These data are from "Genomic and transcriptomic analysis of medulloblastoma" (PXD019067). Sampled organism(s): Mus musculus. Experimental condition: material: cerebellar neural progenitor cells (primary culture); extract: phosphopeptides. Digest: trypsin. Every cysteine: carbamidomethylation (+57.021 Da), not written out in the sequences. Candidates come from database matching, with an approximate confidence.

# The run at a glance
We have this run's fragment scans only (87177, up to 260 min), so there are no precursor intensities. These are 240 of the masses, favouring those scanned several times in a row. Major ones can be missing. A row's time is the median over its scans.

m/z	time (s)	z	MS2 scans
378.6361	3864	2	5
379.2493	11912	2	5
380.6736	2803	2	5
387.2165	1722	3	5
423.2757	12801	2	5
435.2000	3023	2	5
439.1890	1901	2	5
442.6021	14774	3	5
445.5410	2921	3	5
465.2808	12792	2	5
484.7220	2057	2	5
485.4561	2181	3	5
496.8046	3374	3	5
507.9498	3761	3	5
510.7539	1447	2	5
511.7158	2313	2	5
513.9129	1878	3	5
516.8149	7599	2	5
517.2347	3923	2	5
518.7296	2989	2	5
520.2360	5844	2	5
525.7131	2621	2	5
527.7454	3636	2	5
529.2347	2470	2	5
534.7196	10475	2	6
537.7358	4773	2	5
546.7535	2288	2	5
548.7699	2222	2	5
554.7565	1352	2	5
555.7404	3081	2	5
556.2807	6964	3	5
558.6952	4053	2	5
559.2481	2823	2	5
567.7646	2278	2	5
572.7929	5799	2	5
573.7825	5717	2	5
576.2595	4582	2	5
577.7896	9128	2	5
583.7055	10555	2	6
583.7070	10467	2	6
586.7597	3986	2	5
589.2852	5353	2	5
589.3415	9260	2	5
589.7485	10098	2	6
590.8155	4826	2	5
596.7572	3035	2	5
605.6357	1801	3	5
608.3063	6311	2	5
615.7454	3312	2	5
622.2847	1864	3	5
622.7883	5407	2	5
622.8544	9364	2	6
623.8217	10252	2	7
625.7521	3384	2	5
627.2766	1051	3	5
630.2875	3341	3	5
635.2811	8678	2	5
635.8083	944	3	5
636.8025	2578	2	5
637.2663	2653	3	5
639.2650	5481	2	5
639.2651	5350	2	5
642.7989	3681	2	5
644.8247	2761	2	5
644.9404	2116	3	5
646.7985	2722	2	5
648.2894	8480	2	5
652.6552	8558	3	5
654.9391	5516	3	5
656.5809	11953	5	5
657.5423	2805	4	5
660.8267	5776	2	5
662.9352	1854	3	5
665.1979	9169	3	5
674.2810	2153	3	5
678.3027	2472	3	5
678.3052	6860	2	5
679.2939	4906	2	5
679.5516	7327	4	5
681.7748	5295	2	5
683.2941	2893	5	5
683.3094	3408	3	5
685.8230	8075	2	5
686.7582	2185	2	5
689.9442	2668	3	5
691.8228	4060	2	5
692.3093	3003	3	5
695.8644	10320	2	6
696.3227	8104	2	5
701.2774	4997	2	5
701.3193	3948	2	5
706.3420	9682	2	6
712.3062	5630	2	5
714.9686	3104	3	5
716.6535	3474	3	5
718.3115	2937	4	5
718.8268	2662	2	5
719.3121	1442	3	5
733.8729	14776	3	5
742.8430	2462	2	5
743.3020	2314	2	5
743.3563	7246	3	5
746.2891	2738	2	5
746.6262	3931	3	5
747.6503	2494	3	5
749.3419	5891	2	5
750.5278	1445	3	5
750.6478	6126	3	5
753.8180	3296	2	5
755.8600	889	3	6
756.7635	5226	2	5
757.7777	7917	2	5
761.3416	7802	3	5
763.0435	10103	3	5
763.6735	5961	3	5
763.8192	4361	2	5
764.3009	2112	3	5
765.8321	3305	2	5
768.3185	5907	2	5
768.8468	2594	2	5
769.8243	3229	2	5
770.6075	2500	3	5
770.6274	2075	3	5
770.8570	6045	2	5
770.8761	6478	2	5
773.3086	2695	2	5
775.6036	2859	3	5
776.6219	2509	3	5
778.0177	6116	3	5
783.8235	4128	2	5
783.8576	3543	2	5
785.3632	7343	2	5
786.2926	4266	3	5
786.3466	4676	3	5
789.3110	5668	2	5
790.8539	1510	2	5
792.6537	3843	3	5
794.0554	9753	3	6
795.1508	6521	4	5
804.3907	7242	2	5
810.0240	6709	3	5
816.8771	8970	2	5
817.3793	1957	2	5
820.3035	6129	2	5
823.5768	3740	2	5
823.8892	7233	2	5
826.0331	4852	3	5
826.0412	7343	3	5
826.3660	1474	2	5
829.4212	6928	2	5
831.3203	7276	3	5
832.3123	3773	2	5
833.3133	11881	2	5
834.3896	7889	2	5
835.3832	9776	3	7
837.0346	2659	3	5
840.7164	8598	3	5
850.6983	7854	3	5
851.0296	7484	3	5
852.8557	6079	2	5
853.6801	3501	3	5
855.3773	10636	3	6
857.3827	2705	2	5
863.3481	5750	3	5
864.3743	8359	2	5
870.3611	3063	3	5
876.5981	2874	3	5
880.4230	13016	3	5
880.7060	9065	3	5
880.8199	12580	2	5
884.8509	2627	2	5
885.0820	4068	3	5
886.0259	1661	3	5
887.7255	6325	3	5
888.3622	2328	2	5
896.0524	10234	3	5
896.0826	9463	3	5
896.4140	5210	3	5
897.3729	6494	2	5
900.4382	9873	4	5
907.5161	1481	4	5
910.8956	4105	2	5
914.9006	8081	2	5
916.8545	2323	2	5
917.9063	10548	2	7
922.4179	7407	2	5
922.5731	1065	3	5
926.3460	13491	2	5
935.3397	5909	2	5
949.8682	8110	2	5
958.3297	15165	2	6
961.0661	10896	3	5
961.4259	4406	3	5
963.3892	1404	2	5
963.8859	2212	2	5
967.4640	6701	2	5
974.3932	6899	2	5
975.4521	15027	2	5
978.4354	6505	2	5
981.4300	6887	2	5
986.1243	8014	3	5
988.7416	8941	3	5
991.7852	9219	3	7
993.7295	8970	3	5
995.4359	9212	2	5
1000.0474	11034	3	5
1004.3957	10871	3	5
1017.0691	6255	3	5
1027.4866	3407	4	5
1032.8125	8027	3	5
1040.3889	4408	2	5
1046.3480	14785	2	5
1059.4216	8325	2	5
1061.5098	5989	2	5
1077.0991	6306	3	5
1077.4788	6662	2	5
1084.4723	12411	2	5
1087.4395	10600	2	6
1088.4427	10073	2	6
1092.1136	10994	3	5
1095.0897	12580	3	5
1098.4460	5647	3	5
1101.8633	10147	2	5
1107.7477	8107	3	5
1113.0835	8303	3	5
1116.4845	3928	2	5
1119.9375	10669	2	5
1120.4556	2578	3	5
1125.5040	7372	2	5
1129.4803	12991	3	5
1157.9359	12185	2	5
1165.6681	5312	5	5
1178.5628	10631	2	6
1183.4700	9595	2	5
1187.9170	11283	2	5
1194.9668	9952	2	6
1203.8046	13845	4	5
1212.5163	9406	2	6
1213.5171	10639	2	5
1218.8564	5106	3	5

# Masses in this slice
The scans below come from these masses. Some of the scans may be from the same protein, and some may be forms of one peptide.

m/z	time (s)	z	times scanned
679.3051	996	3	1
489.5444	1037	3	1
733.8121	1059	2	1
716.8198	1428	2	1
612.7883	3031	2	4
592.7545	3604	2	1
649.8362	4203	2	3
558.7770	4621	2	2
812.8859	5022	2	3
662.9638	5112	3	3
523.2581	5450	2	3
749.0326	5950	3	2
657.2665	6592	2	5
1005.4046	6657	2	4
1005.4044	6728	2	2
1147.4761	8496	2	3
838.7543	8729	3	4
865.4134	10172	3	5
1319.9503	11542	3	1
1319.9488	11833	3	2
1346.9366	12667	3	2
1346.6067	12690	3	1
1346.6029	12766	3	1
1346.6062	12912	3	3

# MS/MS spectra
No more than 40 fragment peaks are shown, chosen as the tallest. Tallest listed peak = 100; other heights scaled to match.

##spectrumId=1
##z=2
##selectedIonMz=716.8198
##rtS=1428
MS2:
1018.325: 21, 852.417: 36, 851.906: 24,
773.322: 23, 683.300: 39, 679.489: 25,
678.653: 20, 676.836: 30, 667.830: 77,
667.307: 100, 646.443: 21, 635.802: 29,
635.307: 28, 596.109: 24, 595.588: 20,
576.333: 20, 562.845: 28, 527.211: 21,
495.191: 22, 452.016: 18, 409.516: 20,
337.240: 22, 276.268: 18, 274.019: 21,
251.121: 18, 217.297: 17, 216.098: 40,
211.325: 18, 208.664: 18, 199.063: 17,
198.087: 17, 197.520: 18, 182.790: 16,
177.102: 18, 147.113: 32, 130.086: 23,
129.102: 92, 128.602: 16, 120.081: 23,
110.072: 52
Peak annotations: none made
Best match: not identified

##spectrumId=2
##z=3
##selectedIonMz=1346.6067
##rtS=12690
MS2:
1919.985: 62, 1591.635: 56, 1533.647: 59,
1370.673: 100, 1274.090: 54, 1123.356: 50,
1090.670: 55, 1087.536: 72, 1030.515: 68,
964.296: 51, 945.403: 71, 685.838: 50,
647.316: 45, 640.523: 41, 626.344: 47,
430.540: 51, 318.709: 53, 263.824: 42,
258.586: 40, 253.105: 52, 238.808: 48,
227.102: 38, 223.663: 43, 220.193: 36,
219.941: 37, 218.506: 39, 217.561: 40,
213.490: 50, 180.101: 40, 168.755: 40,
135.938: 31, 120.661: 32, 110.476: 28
Peak annotations: 1030.515: y10; 1087.536: y11 +G; 1370.673: y13 +PW; 685.838: y13++; 945.403: b10
Best match: HSSFADTGAAPSALS(ph)PES(ph)PVLATSPEPWGPSLSASPESR
Estimated confidence: 0.15
Competing matches: HSSFADTGAAPS(ph)ALS(ph)PESPVLATSPEPWGPSLSASPESR (prob. 0.15); HSSFADTGAAPSALS(ph)PESPVLATS(ph)PEPWGPSLSASPESR (prob. 0.15); HSSFADTGAAPS(ph)ALSPES(ph)PVLATSPEPWGPSLSASPESR (prob. 0.05)
From: Chromosome alignment-maintaining phosphoprotein 1 (Champ1, Q8K327), if the peptide is right

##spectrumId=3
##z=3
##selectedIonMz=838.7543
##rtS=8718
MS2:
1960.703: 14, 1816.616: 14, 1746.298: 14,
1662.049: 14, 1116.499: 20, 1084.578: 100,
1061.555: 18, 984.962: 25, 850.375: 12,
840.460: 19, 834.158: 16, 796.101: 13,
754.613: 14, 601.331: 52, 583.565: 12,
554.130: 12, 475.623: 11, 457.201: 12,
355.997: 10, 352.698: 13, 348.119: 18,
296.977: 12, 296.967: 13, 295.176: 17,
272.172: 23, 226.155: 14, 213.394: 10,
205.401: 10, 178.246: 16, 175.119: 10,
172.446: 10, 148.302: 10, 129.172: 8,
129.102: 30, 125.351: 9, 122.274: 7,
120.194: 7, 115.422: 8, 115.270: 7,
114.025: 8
Peak annotations: 175.119: y1 +R; 272.172: y2 +P; 840.460: y8; 1084.578: y10 +PF; 1061.555: y19++; 226.155: b2 +KP; 1116.499: b10; 295.176: b3-H3PO4
Best match: KPS(ph)PAESPELWKPFPAIASEPR
Estimated confidence: 0.85
From: Chromosome alignment-maintaining phosphoprotein 1 (Champ1, Q8K327)

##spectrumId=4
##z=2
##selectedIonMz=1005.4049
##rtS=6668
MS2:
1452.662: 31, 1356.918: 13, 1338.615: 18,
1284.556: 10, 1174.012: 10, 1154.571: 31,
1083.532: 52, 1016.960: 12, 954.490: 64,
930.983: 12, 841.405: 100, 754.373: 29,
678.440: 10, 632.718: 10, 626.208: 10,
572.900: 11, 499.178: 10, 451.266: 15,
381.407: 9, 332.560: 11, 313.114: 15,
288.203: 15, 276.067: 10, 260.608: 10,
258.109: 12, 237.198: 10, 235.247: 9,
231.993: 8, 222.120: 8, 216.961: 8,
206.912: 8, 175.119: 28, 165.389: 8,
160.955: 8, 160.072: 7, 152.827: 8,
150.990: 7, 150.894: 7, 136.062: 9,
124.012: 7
Peak annotations: 175.119: y1 +R; 288.203: y2 +I; 451.266: y3 +Y; 754.373: y6 +SSE; 841.405: y7 +S; 954.490: y8 +L; 1083.532: y9 +E; 1154.571: y10 +A; 1338.615: y12-H3PO4; 1452.662: y13-H3PO4; 313.114: b3-H2O; 258.109: int(QE)
Best match: DSQENS(ph)DAELSSSEYIR
Estimated confidence: 0.99
From: Chromosome alignment-maintaining phosphoprotein 1 (Champ1, Q8K327)

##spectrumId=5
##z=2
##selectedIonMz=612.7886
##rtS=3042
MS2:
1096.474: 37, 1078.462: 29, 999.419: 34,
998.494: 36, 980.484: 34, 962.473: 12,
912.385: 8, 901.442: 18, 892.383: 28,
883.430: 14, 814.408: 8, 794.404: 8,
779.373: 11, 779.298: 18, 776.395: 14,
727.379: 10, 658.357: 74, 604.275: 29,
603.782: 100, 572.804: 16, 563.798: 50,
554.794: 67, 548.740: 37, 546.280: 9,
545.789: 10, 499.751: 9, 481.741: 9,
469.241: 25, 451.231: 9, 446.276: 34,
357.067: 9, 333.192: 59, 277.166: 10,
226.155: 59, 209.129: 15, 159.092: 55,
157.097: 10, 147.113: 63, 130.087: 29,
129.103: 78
Peak annotations: 147.113: y1 +K; 333.192: y2 +W; 446.276: y3 +L; 658.357: y5 +PD; 912.385: y7 +SS(ph); 999.419: y8 +S; 1096.474: y9 +P; 548.740: y9++; 226.155: b2 +KP; 779.298: b7; 892.383: b8 +L; 1078.462: b9 +W; 129.103: y1-H2O; 130.087: y1-NH3; 727.379: y6-H3PO4; 814.408: y7-H3PO4; 901.442: y8-H3PO4; 998.494: y9-H3PO4; 499.751: y9-H3PO4++; 209.129: b2-NH3; 469.241: b5-H3PO4; 794.404: b8-H3PO4; 980.484: b9-H3PO4; 563.798: precursor-H3PO4++; 603.782: precursor-H2O++; 604.275: precursor-NH3++; 159.092: imm. W
Best match: KPSSS(ph)PDLWK
Estimated confidence: 0.95
Competing matches: KPSS(ph)SPDLWK (prob. 0.05)
From: Chromosome alignment-maintaining phosphoprotein 1 (Champ1, Q8K327)

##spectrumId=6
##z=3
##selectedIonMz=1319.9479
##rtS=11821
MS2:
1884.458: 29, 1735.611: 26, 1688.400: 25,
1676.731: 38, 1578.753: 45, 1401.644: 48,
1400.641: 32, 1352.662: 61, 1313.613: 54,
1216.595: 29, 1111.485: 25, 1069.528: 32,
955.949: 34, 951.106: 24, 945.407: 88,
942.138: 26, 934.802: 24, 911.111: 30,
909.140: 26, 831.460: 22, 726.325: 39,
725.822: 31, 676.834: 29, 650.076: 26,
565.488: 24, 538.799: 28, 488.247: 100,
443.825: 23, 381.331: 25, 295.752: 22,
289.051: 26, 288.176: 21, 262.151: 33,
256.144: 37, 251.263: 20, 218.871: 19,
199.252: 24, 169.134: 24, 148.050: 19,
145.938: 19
Peak annotations: 262.151: y2 +SR; 488.247: y4 +PE; 725.822: y13++; 1676.731: y15 +PE; 945.407: b10; 1313.613: b14; 1400.641: b15 +S; 1069.528: y11-H3PO4; 1352.662: y13-H3PO4; 676.834: y13-H3PO4++; 1578.753: y15-H3PO4; 1111.485: b12-H2O; 726.325: y13++ M+1; 1401.644: b15 M+1
Best match: HSSFADTGAAPSALSPESPVLATSPEPWGPSLSAS(ph)PESR
Estimated confidence: 0.35
Competing matches: HSSFADTGAAPSALSPESPVLATSPEPWGPSLS(ph)ASPESR (prob. 0.20)
From: Chromosome alignment-maintaining phosphoprotein 1 (Champ1, Q8K327), if the peptide is right

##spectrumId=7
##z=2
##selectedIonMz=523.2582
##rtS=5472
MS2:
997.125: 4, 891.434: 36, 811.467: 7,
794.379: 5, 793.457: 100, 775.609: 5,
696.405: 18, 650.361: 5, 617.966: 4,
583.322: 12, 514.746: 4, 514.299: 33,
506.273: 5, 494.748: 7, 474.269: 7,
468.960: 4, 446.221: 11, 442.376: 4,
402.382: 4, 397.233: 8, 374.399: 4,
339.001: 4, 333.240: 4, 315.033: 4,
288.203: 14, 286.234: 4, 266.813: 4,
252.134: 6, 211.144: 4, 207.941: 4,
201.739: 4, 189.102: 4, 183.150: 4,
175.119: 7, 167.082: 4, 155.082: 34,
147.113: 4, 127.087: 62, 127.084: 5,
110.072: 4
Peak annotations: 175.119: y1 +R; 288.203: y2 +I; 514.299: y4 +PE; 794.379: y6 +LS(ph); 891.434: y7 +P; 446.221: y7++; 494.748: y8++ +P; 155.082: b2 +GP; 252.134: b3 +P; 583.322: y5-H3PO4; 696.405: y6-H3PO4; 793.457: y7-H3PO4; 397.233: y7-H3PO4++; 127.087: a2; 474.269: precursor-H3PO4++; 514.746: precursor-NH3++; 183.150: int(PL-CO); 211.144: int(PL)
Best match: GPPLS(ph)PEIR
Estimated confidence: 0.99
From: Chromosome alignment-maintaining phosphoprotein 1 (Champ1, Q8K327)

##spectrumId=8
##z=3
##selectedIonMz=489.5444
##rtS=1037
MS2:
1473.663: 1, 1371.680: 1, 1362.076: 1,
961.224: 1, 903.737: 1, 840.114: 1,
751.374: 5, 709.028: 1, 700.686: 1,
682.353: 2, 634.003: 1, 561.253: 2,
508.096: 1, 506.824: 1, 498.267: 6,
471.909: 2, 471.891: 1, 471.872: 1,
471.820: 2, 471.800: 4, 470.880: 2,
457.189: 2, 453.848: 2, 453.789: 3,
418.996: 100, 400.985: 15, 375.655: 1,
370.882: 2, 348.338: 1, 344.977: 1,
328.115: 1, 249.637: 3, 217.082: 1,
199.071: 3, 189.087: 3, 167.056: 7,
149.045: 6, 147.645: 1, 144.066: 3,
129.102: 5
Peak annotations: 498.267: y4; 249.637: y4++; 682.353: y6 +PS; 561.253: y10++; 217.082: b2 +DT; 751.374: y7-H3PO4; 199.071: b2-H2O; 328.115: b3-H2O; 189.087: a2
Best match: DTESGKS(ph)PSPPER
Estimated confidence: 0.85
From: Chromosome alignment-maintaining phosphoprotein 1 (Champ1, Q8K327)

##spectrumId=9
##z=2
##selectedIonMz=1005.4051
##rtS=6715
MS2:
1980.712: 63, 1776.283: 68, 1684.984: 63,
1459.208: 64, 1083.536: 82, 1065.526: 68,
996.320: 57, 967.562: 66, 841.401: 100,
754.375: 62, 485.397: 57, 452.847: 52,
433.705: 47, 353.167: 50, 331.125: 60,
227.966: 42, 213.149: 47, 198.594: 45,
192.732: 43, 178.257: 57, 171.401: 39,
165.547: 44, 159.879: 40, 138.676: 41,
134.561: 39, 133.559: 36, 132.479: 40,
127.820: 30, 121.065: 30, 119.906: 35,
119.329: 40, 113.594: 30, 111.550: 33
The same precursor as scan 4. Shared peaks include scan 4's y6, y7 and y9.
Peak annotations: 754.375: y6; 841.401: y7 +S; 1083.536: y9 +EL; 331.125: b3 +DSQ; 1065.526: y9-H2O
Best match: DSQENS(ph)DAELSSSEYIR
Estimated confidence: 0.90
From: Chromosome alignment-maintaining phosphoprotein 1 (Champ1, Q8K327)

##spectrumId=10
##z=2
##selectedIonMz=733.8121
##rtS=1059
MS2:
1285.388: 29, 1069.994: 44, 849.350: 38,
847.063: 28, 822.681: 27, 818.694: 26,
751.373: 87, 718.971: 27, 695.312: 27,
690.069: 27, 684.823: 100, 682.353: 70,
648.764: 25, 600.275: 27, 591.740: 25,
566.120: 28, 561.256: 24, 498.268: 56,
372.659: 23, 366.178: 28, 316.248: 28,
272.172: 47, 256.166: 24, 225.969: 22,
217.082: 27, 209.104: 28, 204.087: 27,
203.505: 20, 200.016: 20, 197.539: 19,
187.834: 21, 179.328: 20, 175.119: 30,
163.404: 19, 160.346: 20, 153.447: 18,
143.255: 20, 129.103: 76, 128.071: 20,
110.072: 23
The same neutral mass as scan 8, at another charge and at about the same time. Recurring here: that scan's b2, y4, y6 and y10++.
Peak annotations: 175.119: y1 +R; 498.268: y4 +PPE; 682.353: y6 +PS; 849.350: y7 +S(ph); 561.256: y10++ +SGK; 217.082: b2 +DT; 751.373: y7-H3PO4; 684.823: precursor-H3PO4++
Best match: DTESGKS(ph)PSPPER
Estimated confidence: 0.95
From: Chromosome alignment-maintaining phosphoprotein 1 (Champ1, Q8K327)

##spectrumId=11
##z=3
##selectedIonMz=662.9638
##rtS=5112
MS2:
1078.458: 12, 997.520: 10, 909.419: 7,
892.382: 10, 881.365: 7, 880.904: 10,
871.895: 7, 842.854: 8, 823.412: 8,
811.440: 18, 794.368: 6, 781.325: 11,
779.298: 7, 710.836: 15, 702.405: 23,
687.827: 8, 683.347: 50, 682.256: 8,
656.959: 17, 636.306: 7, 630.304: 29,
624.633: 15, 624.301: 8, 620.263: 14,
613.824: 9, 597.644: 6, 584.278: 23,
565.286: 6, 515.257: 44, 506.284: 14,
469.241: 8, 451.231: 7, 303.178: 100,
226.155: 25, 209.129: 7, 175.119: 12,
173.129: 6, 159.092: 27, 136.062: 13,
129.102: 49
Compared with scan 5, this peptide measures about 762.31 Da heavier. Shared peaks include that scan's b2, b7, b8 and b9. Moved by the same mass: scan 5's y1 to 909.419 (y7 here).
Peak annotations: 175.119: y1 +R; 303.178: y2 +Q; 515.257: y4 +PD; 682.256: y5 +S(ph); 781.325: y6 +V; 909.419: y7 +K; 710.836: y11++; 881.365: y14++ +SSS(ph); 620.263: y15+++ +P; 226.155: b2 +KP; 779.298: b7; 892.382: b8 +L; 1078.458: b9 +W; 842.854: b14++; 584.278: y5-H3PO4; 683.347: y6-H3PO4; 811.440: y7-H3PO4; 997.520: y8-H3PO4; 880.904: y15-H3PO4++; 209.129: b2-NH3; 469.241: b5-H3PO4; 687.827: b12-H3PO4++; 630.304: precursor-H3PO4+++; 656.959: precursor-H2O+++; 159.092: imm. W
Best match: KPSSS(ph)PDLWKVS(ph)PDQR
Estimated confidence: 0.65
Competing matches: KPS(ph)SSPDLWKVS(ph)PDQR (prob. 0.25); KPSS(ph)SPDLWKVS(ph)PDQR (prob. 0.10)
From: Chromosome alignment-maintaining phosphoprotein 1 (Champ1, Q8K327)

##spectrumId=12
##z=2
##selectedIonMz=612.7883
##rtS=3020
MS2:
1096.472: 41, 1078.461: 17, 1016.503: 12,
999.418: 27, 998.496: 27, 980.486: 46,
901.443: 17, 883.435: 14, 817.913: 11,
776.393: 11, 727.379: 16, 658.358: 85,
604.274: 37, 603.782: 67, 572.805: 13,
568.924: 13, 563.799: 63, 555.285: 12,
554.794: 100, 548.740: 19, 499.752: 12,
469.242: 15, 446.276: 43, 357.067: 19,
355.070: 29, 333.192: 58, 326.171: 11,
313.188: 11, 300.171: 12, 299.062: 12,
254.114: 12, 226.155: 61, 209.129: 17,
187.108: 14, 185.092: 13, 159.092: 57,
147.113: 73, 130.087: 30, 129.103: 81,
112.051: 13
Same precursor as scan 5 and at about the same time. Recurring here: scan 5's b9, y1, y2, y3, y5, y8, y9 and y9++.
Peak annotations: 147.113: y1 +K; 333.192: y2 +W; 446.276: y3 +L; 658.358: y5 +PD; 999.418: y8 +SSS(ph); 1096.472: y9 +P; 548.740: y9++; 226.155: b2 +KP; 313.188: b3 +S; 1078.461: b9; 129.103: y1-H2O; 130.087: y1-NH3; 727.379: y6-H3PO4; 901.443: y8-H3PO4; 998.496: y9-H3PO4; 499.752: y9-H3PO4++; 209.129: b2-NH3; 469.242: b5-H3PO4; 980.486: b9-H3PO4; 563.799: precursor-H3PO4++; 603.782: precursor-H2O++; 604.274: precursor-NH3++; 185.092: int(PS); 300.171: int(LW); 326.171: int(PDL); 159.092: imm. W
Best match: KPSSS(ph)PDLWK
Estimated confidence: 0.90
Competing matches: KPSS(ph)SPDLWK (prob. 0.05)
From: Chromosome alignment-maintaining phosphoprotein 1 (Champ1, Q8K327)

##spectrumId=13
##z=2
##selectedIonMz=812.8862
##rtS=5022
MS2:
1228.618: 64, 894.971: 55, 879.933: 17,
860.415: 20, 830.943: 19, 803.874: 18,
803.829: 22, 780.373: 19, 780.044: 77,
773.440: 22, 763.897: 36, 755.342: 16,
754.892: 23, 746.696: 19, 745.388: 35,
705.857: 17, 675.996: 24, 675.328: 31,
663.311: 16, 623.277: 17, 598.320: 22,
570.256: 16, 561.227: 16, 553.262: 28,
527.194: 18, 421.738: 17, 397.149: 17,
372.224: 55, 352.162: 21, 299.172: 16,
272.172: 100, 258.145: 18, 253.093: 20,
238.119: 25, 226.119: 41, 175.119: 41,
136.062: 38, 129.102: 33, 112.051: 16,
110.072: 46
Peak annotations: 372.224: y3 +PQK; 598.320: y5 +PE; 745.388: y6 +F; 860.415: y7 +D; 1228.618: y11; 397.149: b3 +KTS(ph); 129.102: y1-H2O; 258.145: y2-NH3; 299.172: b3-H3PO4; 763.897: precursor-H3PO4++; 803.874: precursor-H2O++
Best match: KTS(ph)PASLDFPEPQK
Estimated confidence: 0.75
Competing matches: KT(ph)SPASLDFPEPQK (prob. 0.15)
From: Chromosome alignment-maintaining phosphoprotein 1 (Champ1, Q8K327)

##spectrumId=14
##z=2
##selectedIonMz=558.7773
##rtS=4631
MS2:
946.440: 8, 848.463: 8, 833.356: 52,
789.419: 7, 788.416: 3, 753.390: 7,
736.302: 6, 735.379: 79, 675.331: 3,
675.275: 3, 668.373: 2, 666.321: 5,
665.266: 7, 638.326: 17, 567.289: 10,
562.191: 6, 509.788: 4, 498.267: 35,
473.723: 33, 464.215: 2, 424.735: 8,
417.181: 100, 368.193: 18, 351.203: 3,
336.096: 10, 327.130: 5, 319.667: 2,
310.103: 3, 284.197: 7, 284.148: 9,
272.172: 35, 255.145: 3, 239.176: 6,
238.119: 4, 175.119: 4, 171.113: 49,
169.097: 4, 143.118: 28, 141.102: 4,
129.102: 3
Peak annotations: 175.119: y1 +R; 272.172: y2 +P; 498.267: y4 +PE; 665.266: y5 +S(ph); 736.302: y6 +A; 833.356: y7 +P; 417.181: y7++; 946.440: y8 +L; 473.723: y8++; 171.113: b2 +AV; 284.197: b3 +L; 255.145: y2-NH3; 567.289: y5-H3PO4; 284.148: y5-H3PO4++; 638.326: y6-H3PO4; 319.667: y6-H3PO4++; 735.379: y7-H3PO4; 368.193: y7-H3PO4++; 848.463: y8-H3PO4; 424.735: y8-H3PO4++; 143.118: a2; 509.788: precursor-H3PO4++; 141.102: int(PA-CO); 169.097: int(PA); 336.096: int(PAS(ph)); 562.191: int(PAS(ph)PE)
Best match: AVLPAS(ph)PEPR
Estimated confidence: 0.99
From: Chromosome alignment-maintaining phosphoprotein 1 (Champ1, Q8K327)

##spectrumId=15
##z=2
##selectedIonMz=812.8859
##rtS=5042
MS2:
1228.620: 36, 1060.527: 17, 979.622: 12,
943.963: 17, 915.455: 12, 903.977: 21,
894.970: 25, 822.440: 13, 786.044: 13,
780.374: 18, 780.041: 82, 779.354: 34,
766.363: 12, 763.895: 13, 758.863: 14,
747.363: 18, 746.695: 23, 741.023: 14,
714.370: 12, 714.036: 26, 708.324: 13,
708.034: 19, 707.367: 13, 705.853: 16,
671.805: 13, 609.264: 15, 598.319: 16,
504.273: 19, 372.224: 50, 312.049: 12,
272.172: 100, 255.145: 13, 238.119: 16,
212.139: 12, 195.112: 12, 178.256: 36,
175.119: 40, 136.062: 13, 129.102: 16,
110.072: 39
Peak annotations: 372.224: y3 +PQK; 598.319: y5 +PE; 1060.527: y9; 1228.620: y11 +PA; 129.102: y1-H2O; 212.139: b2-H2O; 763.895: precursor-H3PO4++
Best match: KTS(ph)PASLDFPEPQK
Estimated confidence: 0.70
Competing matches: KT(ph)SPASLDFPEPQK (prob. 0.20)
From: Chromosome alignment-maintaining phosphoprotein 1 (Champ1, Q8K327)

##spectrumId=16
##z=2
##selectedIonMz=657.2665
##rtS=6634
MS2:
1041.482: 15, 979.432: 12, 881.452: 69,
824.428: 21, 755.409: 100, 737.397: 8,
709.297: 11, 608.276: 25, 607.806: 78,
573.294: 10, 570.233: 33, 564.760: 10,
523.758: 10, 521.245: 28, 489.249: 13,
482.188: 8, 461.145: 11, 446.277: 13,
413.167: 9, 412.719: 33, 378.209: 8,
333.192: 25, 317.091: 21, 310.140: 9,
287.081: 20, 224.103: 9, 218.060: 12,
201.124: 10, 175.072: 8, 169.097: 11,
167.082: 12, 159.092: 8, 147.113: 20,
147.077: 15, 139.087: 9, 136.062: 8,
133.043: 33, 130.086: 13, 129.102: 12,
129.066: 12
Peak annotations: 147.113: y1 +K; 333.192: y2 +W; 446.277: y3 +L; 755.409: y6 +PPD; 378.209: y6++; 979.432: y8 +GS(ph); 570.233: y9++ +C; 175.072: b2 +SS; 129.102: y1-H2O; 130.086: y1-NH3; 737.397: y6-H2O; 824.428: y7-H3PO4; 412.719: y7-H3PO4++; 881.452: y8-H3PO4; 1041.482: y9-H3PO4; 521.245: y9-H3PO4++; 564.760: y10-H3PO4++; 317.091: b3-H2O; 461.145: b5-H3PO4; 147.077: a2; 608.276: precursor-H3PO4++; 218.060: int(CG); 310.140: int(PPD); 133.043: imm. C(cam); 159.092: imm. W
Best match: SSCGS(ph)PPDLWK
Estimated confidence: 0.99
From: Chromosome alignment-maintaining phosphoprotein 1 (Champ1, Q8K327)

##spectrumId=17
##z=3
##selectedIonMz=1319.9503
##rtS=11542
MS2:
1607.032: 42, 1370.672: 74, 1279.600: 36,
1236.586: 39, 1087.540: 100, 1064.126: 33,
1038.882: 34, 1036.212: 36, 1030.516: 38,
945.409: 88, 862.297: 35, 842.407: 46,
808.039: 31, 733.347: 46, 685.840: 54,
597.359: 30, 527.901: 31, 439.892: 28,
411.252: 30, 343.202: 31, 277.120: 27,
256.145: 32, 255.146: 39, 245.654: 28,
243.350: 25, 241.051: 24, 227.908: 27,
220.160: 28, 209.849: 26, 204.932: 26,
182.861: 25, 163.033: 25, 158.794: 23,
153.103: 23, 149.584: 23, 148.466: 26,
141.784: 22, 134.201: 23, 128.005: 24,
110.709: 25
Peak annotations: 733.347: y7; 1030.516: y10 +PSL; 1087.540: y11 +G; 1370.672: y13 +PW; 685.840: y13++; 842.407: y16++ +SPE; 945.409: b10
Best match: HSSFADTGAAPSALS(ph)PESPVLATSPEPWGPSLSASPESR
Estimated confidence: 0.30
Competing matches: HSSFADTGAAPSALSPES(ph)PVLATSPEPWGPSLSASPESR (prob. 0.15); HSSFADTGAAPS(ph)ALSPESPVLATSPEPWGPSLSASPESR (prob. 0.05); HSSFADTGAAPSALSPESPVLATS(ph)PEPWGPSLSASPESR (prob. 0.05)
From: Chromosome alignment-maintaining phosphoprotein 1 (Champ1, Q8K327), if the peptide is right

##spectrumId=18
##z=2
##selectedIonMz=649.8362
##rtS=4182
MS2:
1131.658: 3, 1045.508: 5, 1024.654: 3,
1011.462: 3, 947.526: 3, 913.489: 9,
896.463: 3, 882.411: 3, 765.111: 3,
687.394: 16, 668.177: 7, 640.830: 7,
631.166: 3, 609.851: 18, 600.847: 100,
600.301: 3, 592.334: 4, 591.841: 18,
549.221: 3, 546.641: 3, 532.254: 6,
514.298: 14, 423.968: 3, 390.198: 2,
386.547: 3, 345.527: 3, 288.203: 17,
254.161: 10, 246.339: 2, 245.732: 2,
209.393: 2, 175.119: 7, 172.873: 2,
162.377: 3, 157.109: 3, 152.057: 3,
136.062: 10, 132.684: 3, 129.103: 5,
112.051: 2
Relative to scan 7, the neutral mass is about 253.16 Da heavier. Recurring here: that scan's y1, y2 and y4.
Peak annotations: 175.119: y1 +R; 288.203: y2 +I; 514.298: y4 +PE; 1045.508: y9; 254.161: b2 +RP; 1011.462: b9; 157.109: y1-H2O; 947.526: y9-H3PO4; 687.394: b7-H3PO4; 913.489: b9-H3PO4; 600.847: precursor-H3PO4++; 640.830: precursor-H2O++
Best match: RPGPPLS(ph)PEIR
Estimated confidence: 0.99
From: Chromosome alignment-maintaining phosphoprotein 1 (Champ1, Q8K327)

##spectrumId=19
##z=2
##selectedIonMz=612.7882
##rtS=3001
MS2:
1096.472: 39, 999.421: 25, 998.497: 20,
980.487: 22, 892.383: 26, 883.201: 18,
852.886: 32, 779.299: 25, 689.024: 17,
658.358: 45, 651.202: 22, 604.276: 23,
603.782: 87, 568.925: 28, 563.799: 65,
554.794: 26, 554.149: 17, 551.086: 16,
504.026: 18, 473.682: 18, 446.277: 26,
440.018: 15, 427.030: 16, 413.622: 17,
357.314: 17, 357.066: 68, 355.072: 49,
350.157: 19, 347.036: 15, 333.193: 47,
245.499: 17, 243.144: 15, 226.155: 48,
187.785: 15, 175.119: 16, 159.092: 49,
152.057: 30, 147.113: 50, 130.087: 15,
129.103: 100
The same precursor as scan 12 and at about the same time. Shared peaks include scan 12's b2, y1, y2, y3, y5, y8 and y9.
Peak annotations: 147.113: y1 +K; 333.193: y2 +W; 446.277: y3 +L; 658.358: y5 +PD; 999.421: y8 +SSS(ph); 1096.472: y9 +P; 226.155: b2 +KP; 779.299: b7; 892.383: b8 +L; 129.103: y1-H2O; 130.087: y1-NH3; 998.497: y9-H3PO4; 980.487: b9-H3PO4; 563.799: precursor-H3PO4++; 603.782: precursor-H2O++; 604.276: precursor-NH3++; 651.202: int(PSSS(ph)PD); 159.092: imm. W
Best match: KPSSS(ph)PDLWK
Estimated confidence: 0.60
Competing matches: KPS(ph)SSPDLWK (prob. 0.25); KPSS(ph)SPDLWK (prob. 0.15)
From: Chromosome alignment-maintaining phosphoprotein 1 (Champ1, Q8K327)

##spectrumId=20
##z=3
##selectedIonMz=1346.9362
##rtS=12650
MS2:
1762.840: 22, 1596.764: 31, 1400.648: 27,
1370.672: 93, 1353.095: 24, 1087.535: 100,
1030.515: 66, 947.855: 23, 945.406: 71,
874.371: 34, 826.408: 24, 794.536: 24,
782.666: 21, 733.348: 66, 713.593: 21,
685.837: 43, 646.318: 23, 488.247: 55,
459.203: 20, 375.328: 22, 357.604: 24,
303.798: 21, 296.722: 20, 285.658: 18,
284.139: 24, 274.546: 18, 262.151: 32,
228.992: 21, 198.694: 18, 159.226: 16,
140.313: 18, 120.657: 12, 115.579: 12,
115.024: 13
Peak annotations: 262.151: y2 +SR; 488.247: y4 +PE; 646.318: y6 +AS; 733.348: y7 +S; 1030.515: y10 +PSL; 1087.535: y11 +G; 1370.672: y13 +PW; 685.837: y13++; 1596.764: y15 +PE; 459.203: b4; 874.371: b9; 945.406: b10 +A; 1400.648: b15; 284.139: a3
Best match: HSSFADTGAAPSALSPES(ph)PVLATS(ph)PEPWGPSLSASPESR isolated at M+1
Estimated confidence: 0.50
Competing matches: HSSFADTGAAPSALS(ph)PESPVLATS(ph)PEPWGPSLSASPESR isolated at M+1 (prob. 0.10); HSSFADTGAAPSALS(ph)PES(ph)PVLATSPEPWGPSLSASPESR isolated at M+1 (prob. 0.05); HSSFADTGAAPSALSPES(ph)PVLAT(ph)SPEPWGPSLSASPESR isolated at M+1 (prob. 0.05)
From: Chromosome alignment-maintaining phosphoprotein 1 (Champ1, Q8K327), if the peptide is right

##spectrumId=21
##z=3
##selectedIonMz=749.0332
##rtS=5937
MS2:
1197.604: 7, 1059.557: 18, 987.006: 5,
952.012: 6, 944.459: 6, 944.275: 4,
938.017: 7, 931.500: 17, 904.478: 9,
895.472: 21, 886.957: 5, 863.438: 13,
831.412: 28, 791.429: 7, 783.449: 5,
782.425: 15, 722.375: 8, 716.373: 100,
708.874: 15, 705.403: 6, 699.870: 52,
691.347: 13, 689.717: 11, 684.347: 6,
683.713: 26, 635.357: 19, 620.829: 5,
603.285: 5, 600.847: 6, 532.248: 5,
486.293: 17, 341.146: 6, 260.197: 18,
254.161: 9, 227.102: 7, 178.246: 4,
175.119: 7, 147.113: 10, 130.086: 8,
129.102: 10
Peak annotations: 147.113: y1 +K; 260.197: y2 +L; 486.293: y4 +PE; 254.161: b2 +RP; 705.403: b7; 931.500: b9 +PE; 600.847: b11++ +IR; 684.347: b12++ +S(ph); 129.102: y1-H2O; 130.086: y1-NH3; 635.357: b12-H3PO4++; 831.412: b16-H3PO4++; 944.459: b18-H3PO4++; 716.373: precursor-H3PO4+++; 227.102: int(PE)
Best match: RPGPPLSPEIRS(ph)PAGS(ph)PELK
Estimated confidence: 0.90
From: Chromosome alignment-maintaining phosphoprotein 1 (Champ1, Q8K327)

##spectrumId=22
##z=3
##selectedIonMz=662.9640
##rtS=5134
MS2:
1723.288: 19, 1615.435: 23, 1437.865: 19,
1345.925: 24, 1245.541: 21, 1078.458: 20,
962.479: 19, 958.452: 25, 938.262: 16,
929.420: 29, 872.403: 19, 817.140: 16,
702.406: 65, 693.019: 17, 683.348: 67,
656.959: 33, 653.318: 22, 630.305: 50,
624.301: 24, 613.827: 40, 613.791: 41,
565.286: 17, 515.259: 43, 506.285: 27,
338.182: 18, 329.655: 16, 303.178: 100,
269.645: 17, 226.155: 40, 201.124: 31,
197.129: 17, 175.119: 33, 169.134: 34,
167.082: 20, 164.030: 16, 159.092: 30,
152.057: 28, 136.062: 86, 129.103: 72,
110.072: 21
Peak annotations: 175.119: y1 +R; 303.178: y2 +Q; 515.259: y4 +PD; 226.155: b2 +KP; 1078.458: b9; 653.318: b11++ +KV; 683.348: y6-H3PO4; 630.305: precursor-H3PO4+++; 656.959: precursor-H2O+++; 159.092: imm. W
Best match: KPSSS(ph)PDLWKVS(ph)PDQR
Estimated confidence: 0.35
Competing matches: KPS(ph)SSPDLWKVS(ph)PDQR (prob. 0.30); KPSS(ph)SPDLWKVS(ph)PDQR (prob. 0.25)
From: Chromosome alignment-maintaining phosphoprotein 1 (Champ1, Q8K327)

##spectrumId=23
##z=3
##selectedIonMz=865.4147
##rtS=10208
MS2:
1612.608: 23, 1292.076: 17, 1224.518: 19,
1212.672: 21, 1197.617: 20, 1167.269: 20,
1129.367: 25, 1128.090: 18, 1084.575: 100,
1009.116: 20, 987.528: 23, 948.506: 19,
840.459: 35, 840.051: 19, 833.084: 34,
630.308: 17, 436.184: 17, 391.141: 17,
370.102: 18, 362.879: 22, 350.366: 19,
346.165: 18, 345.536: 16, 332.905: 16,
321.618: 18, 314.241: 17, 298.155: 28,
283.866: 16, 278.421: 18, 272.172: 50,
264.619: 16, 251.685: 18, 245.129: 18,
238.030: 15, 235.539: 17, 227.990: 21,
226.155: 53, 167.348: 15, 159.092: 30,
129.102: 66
Compared with scan 3, this peptide measures about 79.98 Da heavier. Shared peaks include that scan's b2, y2, y8 and y10.
Peak annotations: 272.172: y2 +PR; 840.459: y8; 987.528: y9 +F; 1084.575: y10 +P; 1212.672: y11 +K; 226.155: b2 +KP; 159.092: imm. W
Best match: KPS(ph)PAES(ph)PELWKPFPAIASEPR
Estimated confidence: 0.90
From: Chromosome alignment-maintaining phosphoprotein 1 (Champ1, Q8K327)

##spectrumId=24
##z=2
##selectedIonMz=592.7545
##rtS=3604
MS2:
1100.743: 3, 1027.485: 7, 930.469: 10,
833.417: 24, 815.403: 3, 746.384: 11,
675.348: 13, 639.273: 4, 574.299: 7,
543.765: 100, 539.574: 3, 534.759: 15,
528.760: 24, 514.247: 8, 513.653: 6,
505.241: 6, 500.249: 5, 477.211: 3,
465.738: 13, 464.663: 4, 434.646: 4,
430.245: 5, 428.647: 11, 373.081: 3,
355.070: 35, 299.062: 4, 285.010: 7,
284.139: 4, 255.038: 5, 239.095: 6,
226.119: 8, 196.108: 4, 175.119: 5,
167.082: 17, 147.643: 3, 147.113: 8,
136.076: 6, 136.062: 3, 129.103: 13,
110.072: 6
Peak annotations: 147.113: y1 +K; 430.245: y3 +PW; 574.299: y5 +SG; 675.348: y6 +T; 746.384: y7 +A; 833.417: y8 +S; 930.469: y9 +P; 465.738: y9++; 255.038: b2 +SS(ph); 129.103: y1-H2O; 815.403: y8-H2O; 500.249: y10-H3PO4++; 543.765: precursor-H3PO4++; 284.139: int(PW)
Best match: SS(ph)PSATSGPWK
Estimated confidence: 0.95
From: Chromosome alignment-maintaining phosphoprotein 1 (Champ1, Q8K327)

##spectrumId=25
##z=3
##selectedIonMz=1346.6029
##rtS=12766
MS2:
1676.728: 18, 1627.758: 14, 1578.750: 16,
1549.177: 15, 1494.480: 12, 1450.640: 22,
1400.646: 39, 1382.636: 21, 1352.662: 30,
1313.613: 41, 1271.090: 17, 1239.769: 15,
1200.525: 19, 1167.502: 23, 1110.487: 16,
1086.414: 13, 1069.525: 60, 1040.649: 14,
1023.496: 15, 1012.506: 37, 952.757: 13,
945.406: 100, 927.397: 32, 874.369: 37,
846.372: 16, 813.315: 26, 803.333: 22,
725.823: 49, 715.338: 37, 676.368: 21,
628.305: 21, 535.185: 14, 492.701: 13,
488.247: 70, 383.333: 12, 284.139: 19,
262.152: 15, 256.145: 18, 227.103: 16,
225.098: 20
Peak annotations: 262.152: y2 +SR; 488.247: y4 +PE; 813.315: y7 +SAS(ph); 1110.487: y10 +PSL; 1167.502: y11 +G; 1450.640: y13 +PW; 725.823: y13++; 1676.728: y15 +PE; 225.098: b2 +HS; 803.333: b8; 874.369: b9 +A; 945.406: b10 +A; 1200.525: b13 +PSA; 1313.613: b14 +L; 1400.646: b15 +S; 628.305: y6-H3PO4; 715.338: y7-H3PO4; 1012.506: y10-H3PO4; 1069.525: y11-H3PO4; 1352.662: y13-H3PO4; 1578.750: y15-H3PO4; 927.397: b10-H2O; 1382.636: b15-H2O; 284.139: a3; 846.372: a9; 227.103: int(PE)
Best match: HSSFADTGAAPSALSPES(ph)PVLATSPEPWGPSLSAS(ph)PESR
Estimated confidence: 0.70
Competing matches: HSSFADTGAAPSALSPESPVLATS(ph)PEPWGPSLSAS(ph)PESR (prob. 0.15)
From: Chromosome alignment-maintaining phosphoprotein 1 (Champ1, Q8K327)

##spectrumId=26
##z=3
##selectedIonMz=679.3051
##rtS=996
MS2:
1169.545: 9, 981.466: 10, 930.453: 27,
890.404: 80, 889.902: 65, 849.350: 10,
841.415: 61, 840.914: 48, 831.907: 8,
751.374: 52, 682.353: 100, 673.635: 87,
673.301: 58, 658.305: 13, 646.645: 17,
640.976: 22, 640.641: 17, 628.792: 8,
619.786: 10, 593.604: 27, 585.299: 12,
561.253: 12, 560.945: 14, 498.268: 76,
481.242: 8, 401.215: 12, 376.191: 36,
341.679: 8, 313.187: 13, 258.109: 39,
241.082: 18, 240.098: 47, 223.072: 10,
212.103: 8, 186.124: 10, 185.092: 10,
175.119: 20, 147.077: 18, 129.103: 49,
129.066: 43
Compared with scan 8, this peptide measures about 569.28 Da heavier. The peaks in common include that scan's y4, y6 and y10++.
Peak annotations: 175.119: y1 +R; 401.215: y3 +PE; 498.268: y4 +P; 585.299: y5 +S; 682.353: y6 +P; 341.679: y6++; 849.350: y7 +S(ph); 561.253: y10++ +SGK; 889.902: y16++; 593.604: y16+++; 258.109: b2 +EQ; 481.242: y4-NH3; 751.374: y7-H3PO4; 376.191: y7-H3PO4++; 840.914: y16-H3PO4++; 240.098: b2-H2O; 241.082: b2-NH3; 1169.545: b11-H2O; 628.792: b12-H3PO4++; 646.645: precursor-H3PO4+++; 673.301: precursor-H2O+++; 673.635: precursor-NH3+++; 185.092: int(PS); 186.124: int(GK); 313.187: int(PSK); 658.305: int(PSKDTE); 841.415: y16-H3PO4++ M+1; 890.404: y16++ M+1
Best match: EQPSKDTESGKS(ph)PSPPER
Estimated confidence: 0.90
From: Chromosome alignment-maintaining phosphoprotein 1 (Champ1, Q8K327)

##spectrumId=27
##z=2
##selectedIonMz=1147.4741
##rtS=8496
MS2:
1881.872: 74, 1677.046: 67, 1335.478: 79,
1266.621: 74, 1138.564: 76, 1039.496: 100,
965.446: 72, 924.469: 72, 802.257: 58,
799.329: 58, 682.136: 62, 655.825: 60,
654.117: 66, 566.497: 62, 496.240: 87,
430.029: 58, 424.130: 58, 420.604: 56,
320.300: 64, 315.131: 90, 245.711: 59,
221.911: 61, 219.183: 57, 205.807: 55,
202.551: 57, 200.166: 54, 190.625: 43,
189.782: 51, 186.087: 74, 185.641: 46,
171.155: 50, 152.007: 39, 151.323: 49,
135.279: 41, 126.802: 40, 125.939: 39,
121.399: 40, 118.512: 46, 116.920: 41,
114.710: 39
Peak annotations: 496.240: y4; 924.469: y8; 1039.496: y9 +D; 1138.564: y10 +V; 1266.621: y11 +Q; 186.087: b2 +GQ; 315.131: b3 +E
Best match: GQESS(ph)SDQEQVDVESIDFSK
Estimated confidence: 0.35
Competing matches: GQESSS(ph)DQEQVDVESIDFSK (prob. 0.30); GQES(ph)SSDQEQVDVESIDFSK (prob. 0.25)
From: Chromosome alignment-maintaining phosphoprotein 1 (Champ1, Q8K327)

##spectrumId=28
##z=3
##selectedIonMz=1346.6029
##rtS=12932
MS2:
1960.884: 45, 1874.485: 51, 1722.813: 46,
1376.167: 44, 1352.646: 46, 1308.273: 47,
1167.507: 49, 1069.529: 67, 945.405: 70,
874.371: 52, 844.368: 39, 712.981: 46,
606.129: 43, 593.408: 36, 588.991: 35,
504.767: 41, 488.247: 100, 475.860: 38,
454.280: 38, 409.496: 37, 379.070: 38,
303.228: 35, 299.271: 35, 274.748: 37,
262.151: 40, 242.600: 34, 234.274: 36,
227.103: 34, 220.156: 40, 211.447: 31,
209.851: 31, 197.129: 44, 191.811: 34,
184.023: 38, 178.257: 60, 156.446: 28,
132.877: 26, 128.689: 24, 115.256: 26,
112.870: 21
Peak annotations: 262.151: y2 +SR; 488.247: y4 +PE; 1167.507: y11; 874.371: b9; 945.405: b10 +A; 1069.529: y11-H3PO4
Best match: HSSFADTGAAPSALS(ph)PESPVLATSPEPWGPSLSAS(ph)PESR
Estimated confidence: 0.25
Competing matches: HSSFADTGAAPSALS(ph)PESPVLATSPEPWGPSLS(ph)ASPESR (prob. 0.15); HSSFADTGAAPS(ph)ALSPESPVLATSPEPWGPSLSAS(ph)PESR (prob. 0.05)
From: Chromosome alignment-maintaining phosphoprotein 1 (Champ1, Q8K327), if the peptide is right

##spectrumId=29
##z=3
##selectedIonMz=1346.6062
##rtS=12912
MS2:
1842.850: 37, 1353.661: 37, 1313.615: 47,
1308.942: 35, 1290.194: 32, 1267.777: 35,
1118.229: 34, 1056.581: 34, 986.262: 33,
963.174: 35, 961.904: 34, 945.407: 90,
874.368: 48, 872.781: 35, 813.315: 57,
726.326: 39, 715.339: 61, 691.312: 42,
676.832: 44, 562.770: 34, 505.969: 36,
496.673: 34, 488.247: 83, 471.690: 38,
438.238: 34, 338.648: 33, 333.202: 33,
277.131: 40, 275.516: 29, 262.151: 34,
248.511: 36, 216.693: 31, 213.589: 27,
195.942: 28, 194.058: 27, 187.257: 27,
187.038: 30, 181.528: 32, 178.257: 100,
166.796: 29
Peak annotations: 262.151: y2 +SR; 488.247: y4 +PE; 813.315: y7 +SAS(ph); 874.368: b9; 945.407: b10 +A; 1313.615: b14; 715.339: y7-H3PO4; 676.832: y13-H3PO4++
Best match: HSSFADTGAAPSALS(ph)PESPVLATSPEPWGPSLSAS(ph)PESR
Estimated confidence: 0.40
Competing matches: HSSFADTGAAPSALSPES(ph)PVLATSPEPWGPSLSAS(ph)PESR (prob. 0.10)
From: Chromosome alignment-maintaining phosphoprotein 1 (Champ1, Q8K327), if the peptide is right

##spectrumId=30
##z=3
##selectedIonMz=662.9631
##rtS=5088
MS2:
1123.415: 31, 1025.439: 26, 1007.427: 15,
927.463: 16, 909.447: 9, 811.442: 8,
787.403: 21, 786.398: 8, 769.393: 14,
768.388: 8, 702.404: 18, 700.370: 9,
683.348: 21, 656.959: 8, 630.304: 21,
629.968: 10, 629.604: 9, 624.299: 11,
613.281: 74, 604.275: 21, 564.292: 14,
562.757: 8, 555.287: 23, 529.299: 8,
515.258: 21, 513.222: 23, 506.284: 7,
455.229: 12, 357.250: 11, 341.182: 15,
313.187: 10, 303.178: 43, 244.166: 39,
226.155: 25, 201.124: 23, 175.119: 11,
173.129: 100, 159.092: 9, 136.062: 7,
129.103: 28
Peak annotations: 175.119: y1 +R; 303.178: y2 +Q; 515.258: y4 +PD; 226.155: b2 +KP; 313.187: b3 +S; 683.348: y6-H3PO4; 811.442: y7-H3PO4; 630.304: precursor-H3PO4+++; 656.959: precursor-H2O+++; 159.092: imm. W
Best match: KPSSS(ph)PDLWKVS(ph)PDQR
Estimated confidence: 0.55
Competing matches: KPSS(ph)SPDLWKVS(ph)PDQR (prob. 0.30); KPS(ph)SSPDLWKVS(ph)PDQR (prob. 0.05)
From: Chromosome alignment-maintaining phosphoprotein 1 (Champ1, Q8K327)

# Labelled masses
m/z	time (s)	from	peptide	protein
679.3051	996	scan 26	EQPSKDTESGKS(ph)PSPPER	Champ1
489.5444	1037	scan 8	DTESGKS(ph)PSPPER	Champ1
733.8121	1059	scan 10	DTESGKS(ph)PSPPER	Champ1
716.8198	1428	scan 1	unknown	-
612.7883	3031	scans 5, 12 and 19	KPSSS(ph)PDLWK (site uncertain)	Champ1
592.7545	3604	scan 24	SS(ph)PSATSGPWK	Champ1
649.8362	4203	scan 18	RPGPPLS(ph)PEIR	Champ1
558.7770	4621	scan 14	AVLPAS(ph)PEPR	Champ1
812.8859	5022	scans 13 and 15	KTS(ph)PASLDFPEPQK (site uncertain)	Champ1
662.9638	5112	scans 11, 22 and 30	KPSSS(ph)PDLWKVS(ph)PDQR (site uncertain)	Champ1
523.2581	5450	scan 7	GPPLS(ph)PEIR	Champ1
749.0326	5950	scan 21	RPGPPLSPEIRS(ph)PAGS(ph)PELK	Champ1
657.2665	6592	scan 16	SSCGS(ph)PPDLWK	Champ1
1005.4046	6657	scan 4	DSQENS(ph)DAELSSSEYIR	Champ1
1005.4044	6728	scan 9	DSQENS(ph)DAELSSSEYIR	Champ1
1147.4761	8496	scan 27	GQESS(ph)SDQEQVDVESIDFSK (site uncertain)	Champ1
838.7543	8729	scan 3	KPS(ph)PAESPELWKPFPAIASEPR	Champ1
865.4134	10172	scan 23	KPS(ph)PAES(ph)PELWKPFPAIASEPR	Champ1
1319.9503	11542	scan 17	HSSFADTGAAPSALS(ph)PESPVLATSPEPWGPSLSASPESR (only a guess)	Champ1, if the peptide is right
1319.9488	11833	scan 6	HSSFADTGAAPSALSPESPVLATSPEPWGPSLSAS(ph)PESR (only a guess)	Champ1, if the peptide is right
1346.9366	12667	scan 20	HSSFADTGAAPSALSPES(ph)PVLATS(ph)PEPWGPSLSASPESR isolated at M+1 (uncertain)	Champ1, if the peptide is right
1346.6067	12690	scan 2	HSSFADTGAAPSALS(ph)PES(ph)PVLATSPEPWGPSLSASPESR (only a guess)	Champ1, if the peptide is right
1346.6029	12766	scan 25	HSSFADTGAAPSALSPES(ph)PVLATSPEPWGPSLSAS(ph)PESR (site uncertain)	Champ1
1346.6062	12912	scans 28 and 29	HSSFADTGAAPSALS(ph)PESPVLATSPEPWGPSLSAS(ph)PESR (only a guess)	Champ1, if the peptide is right

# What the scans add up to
- Scans 3, 4, 5, 7, 8, 9, 10, 11, 12, 13, 14, 15, 16, 18, 19, 21, 22, 23, 24, 25, 26, 27 and 30: 15 peptides of Chromosome alignment-maintaining phosphoprotein 1 (Champ1, Q8K327). These scans cover residues 97-114, 220-258, 270-291, 315-325, 410-470, 527-536, 612-628 and 638-657 of its 802 residues. Scans 2, 6, 17, 20, 28 and 29 may belong here too.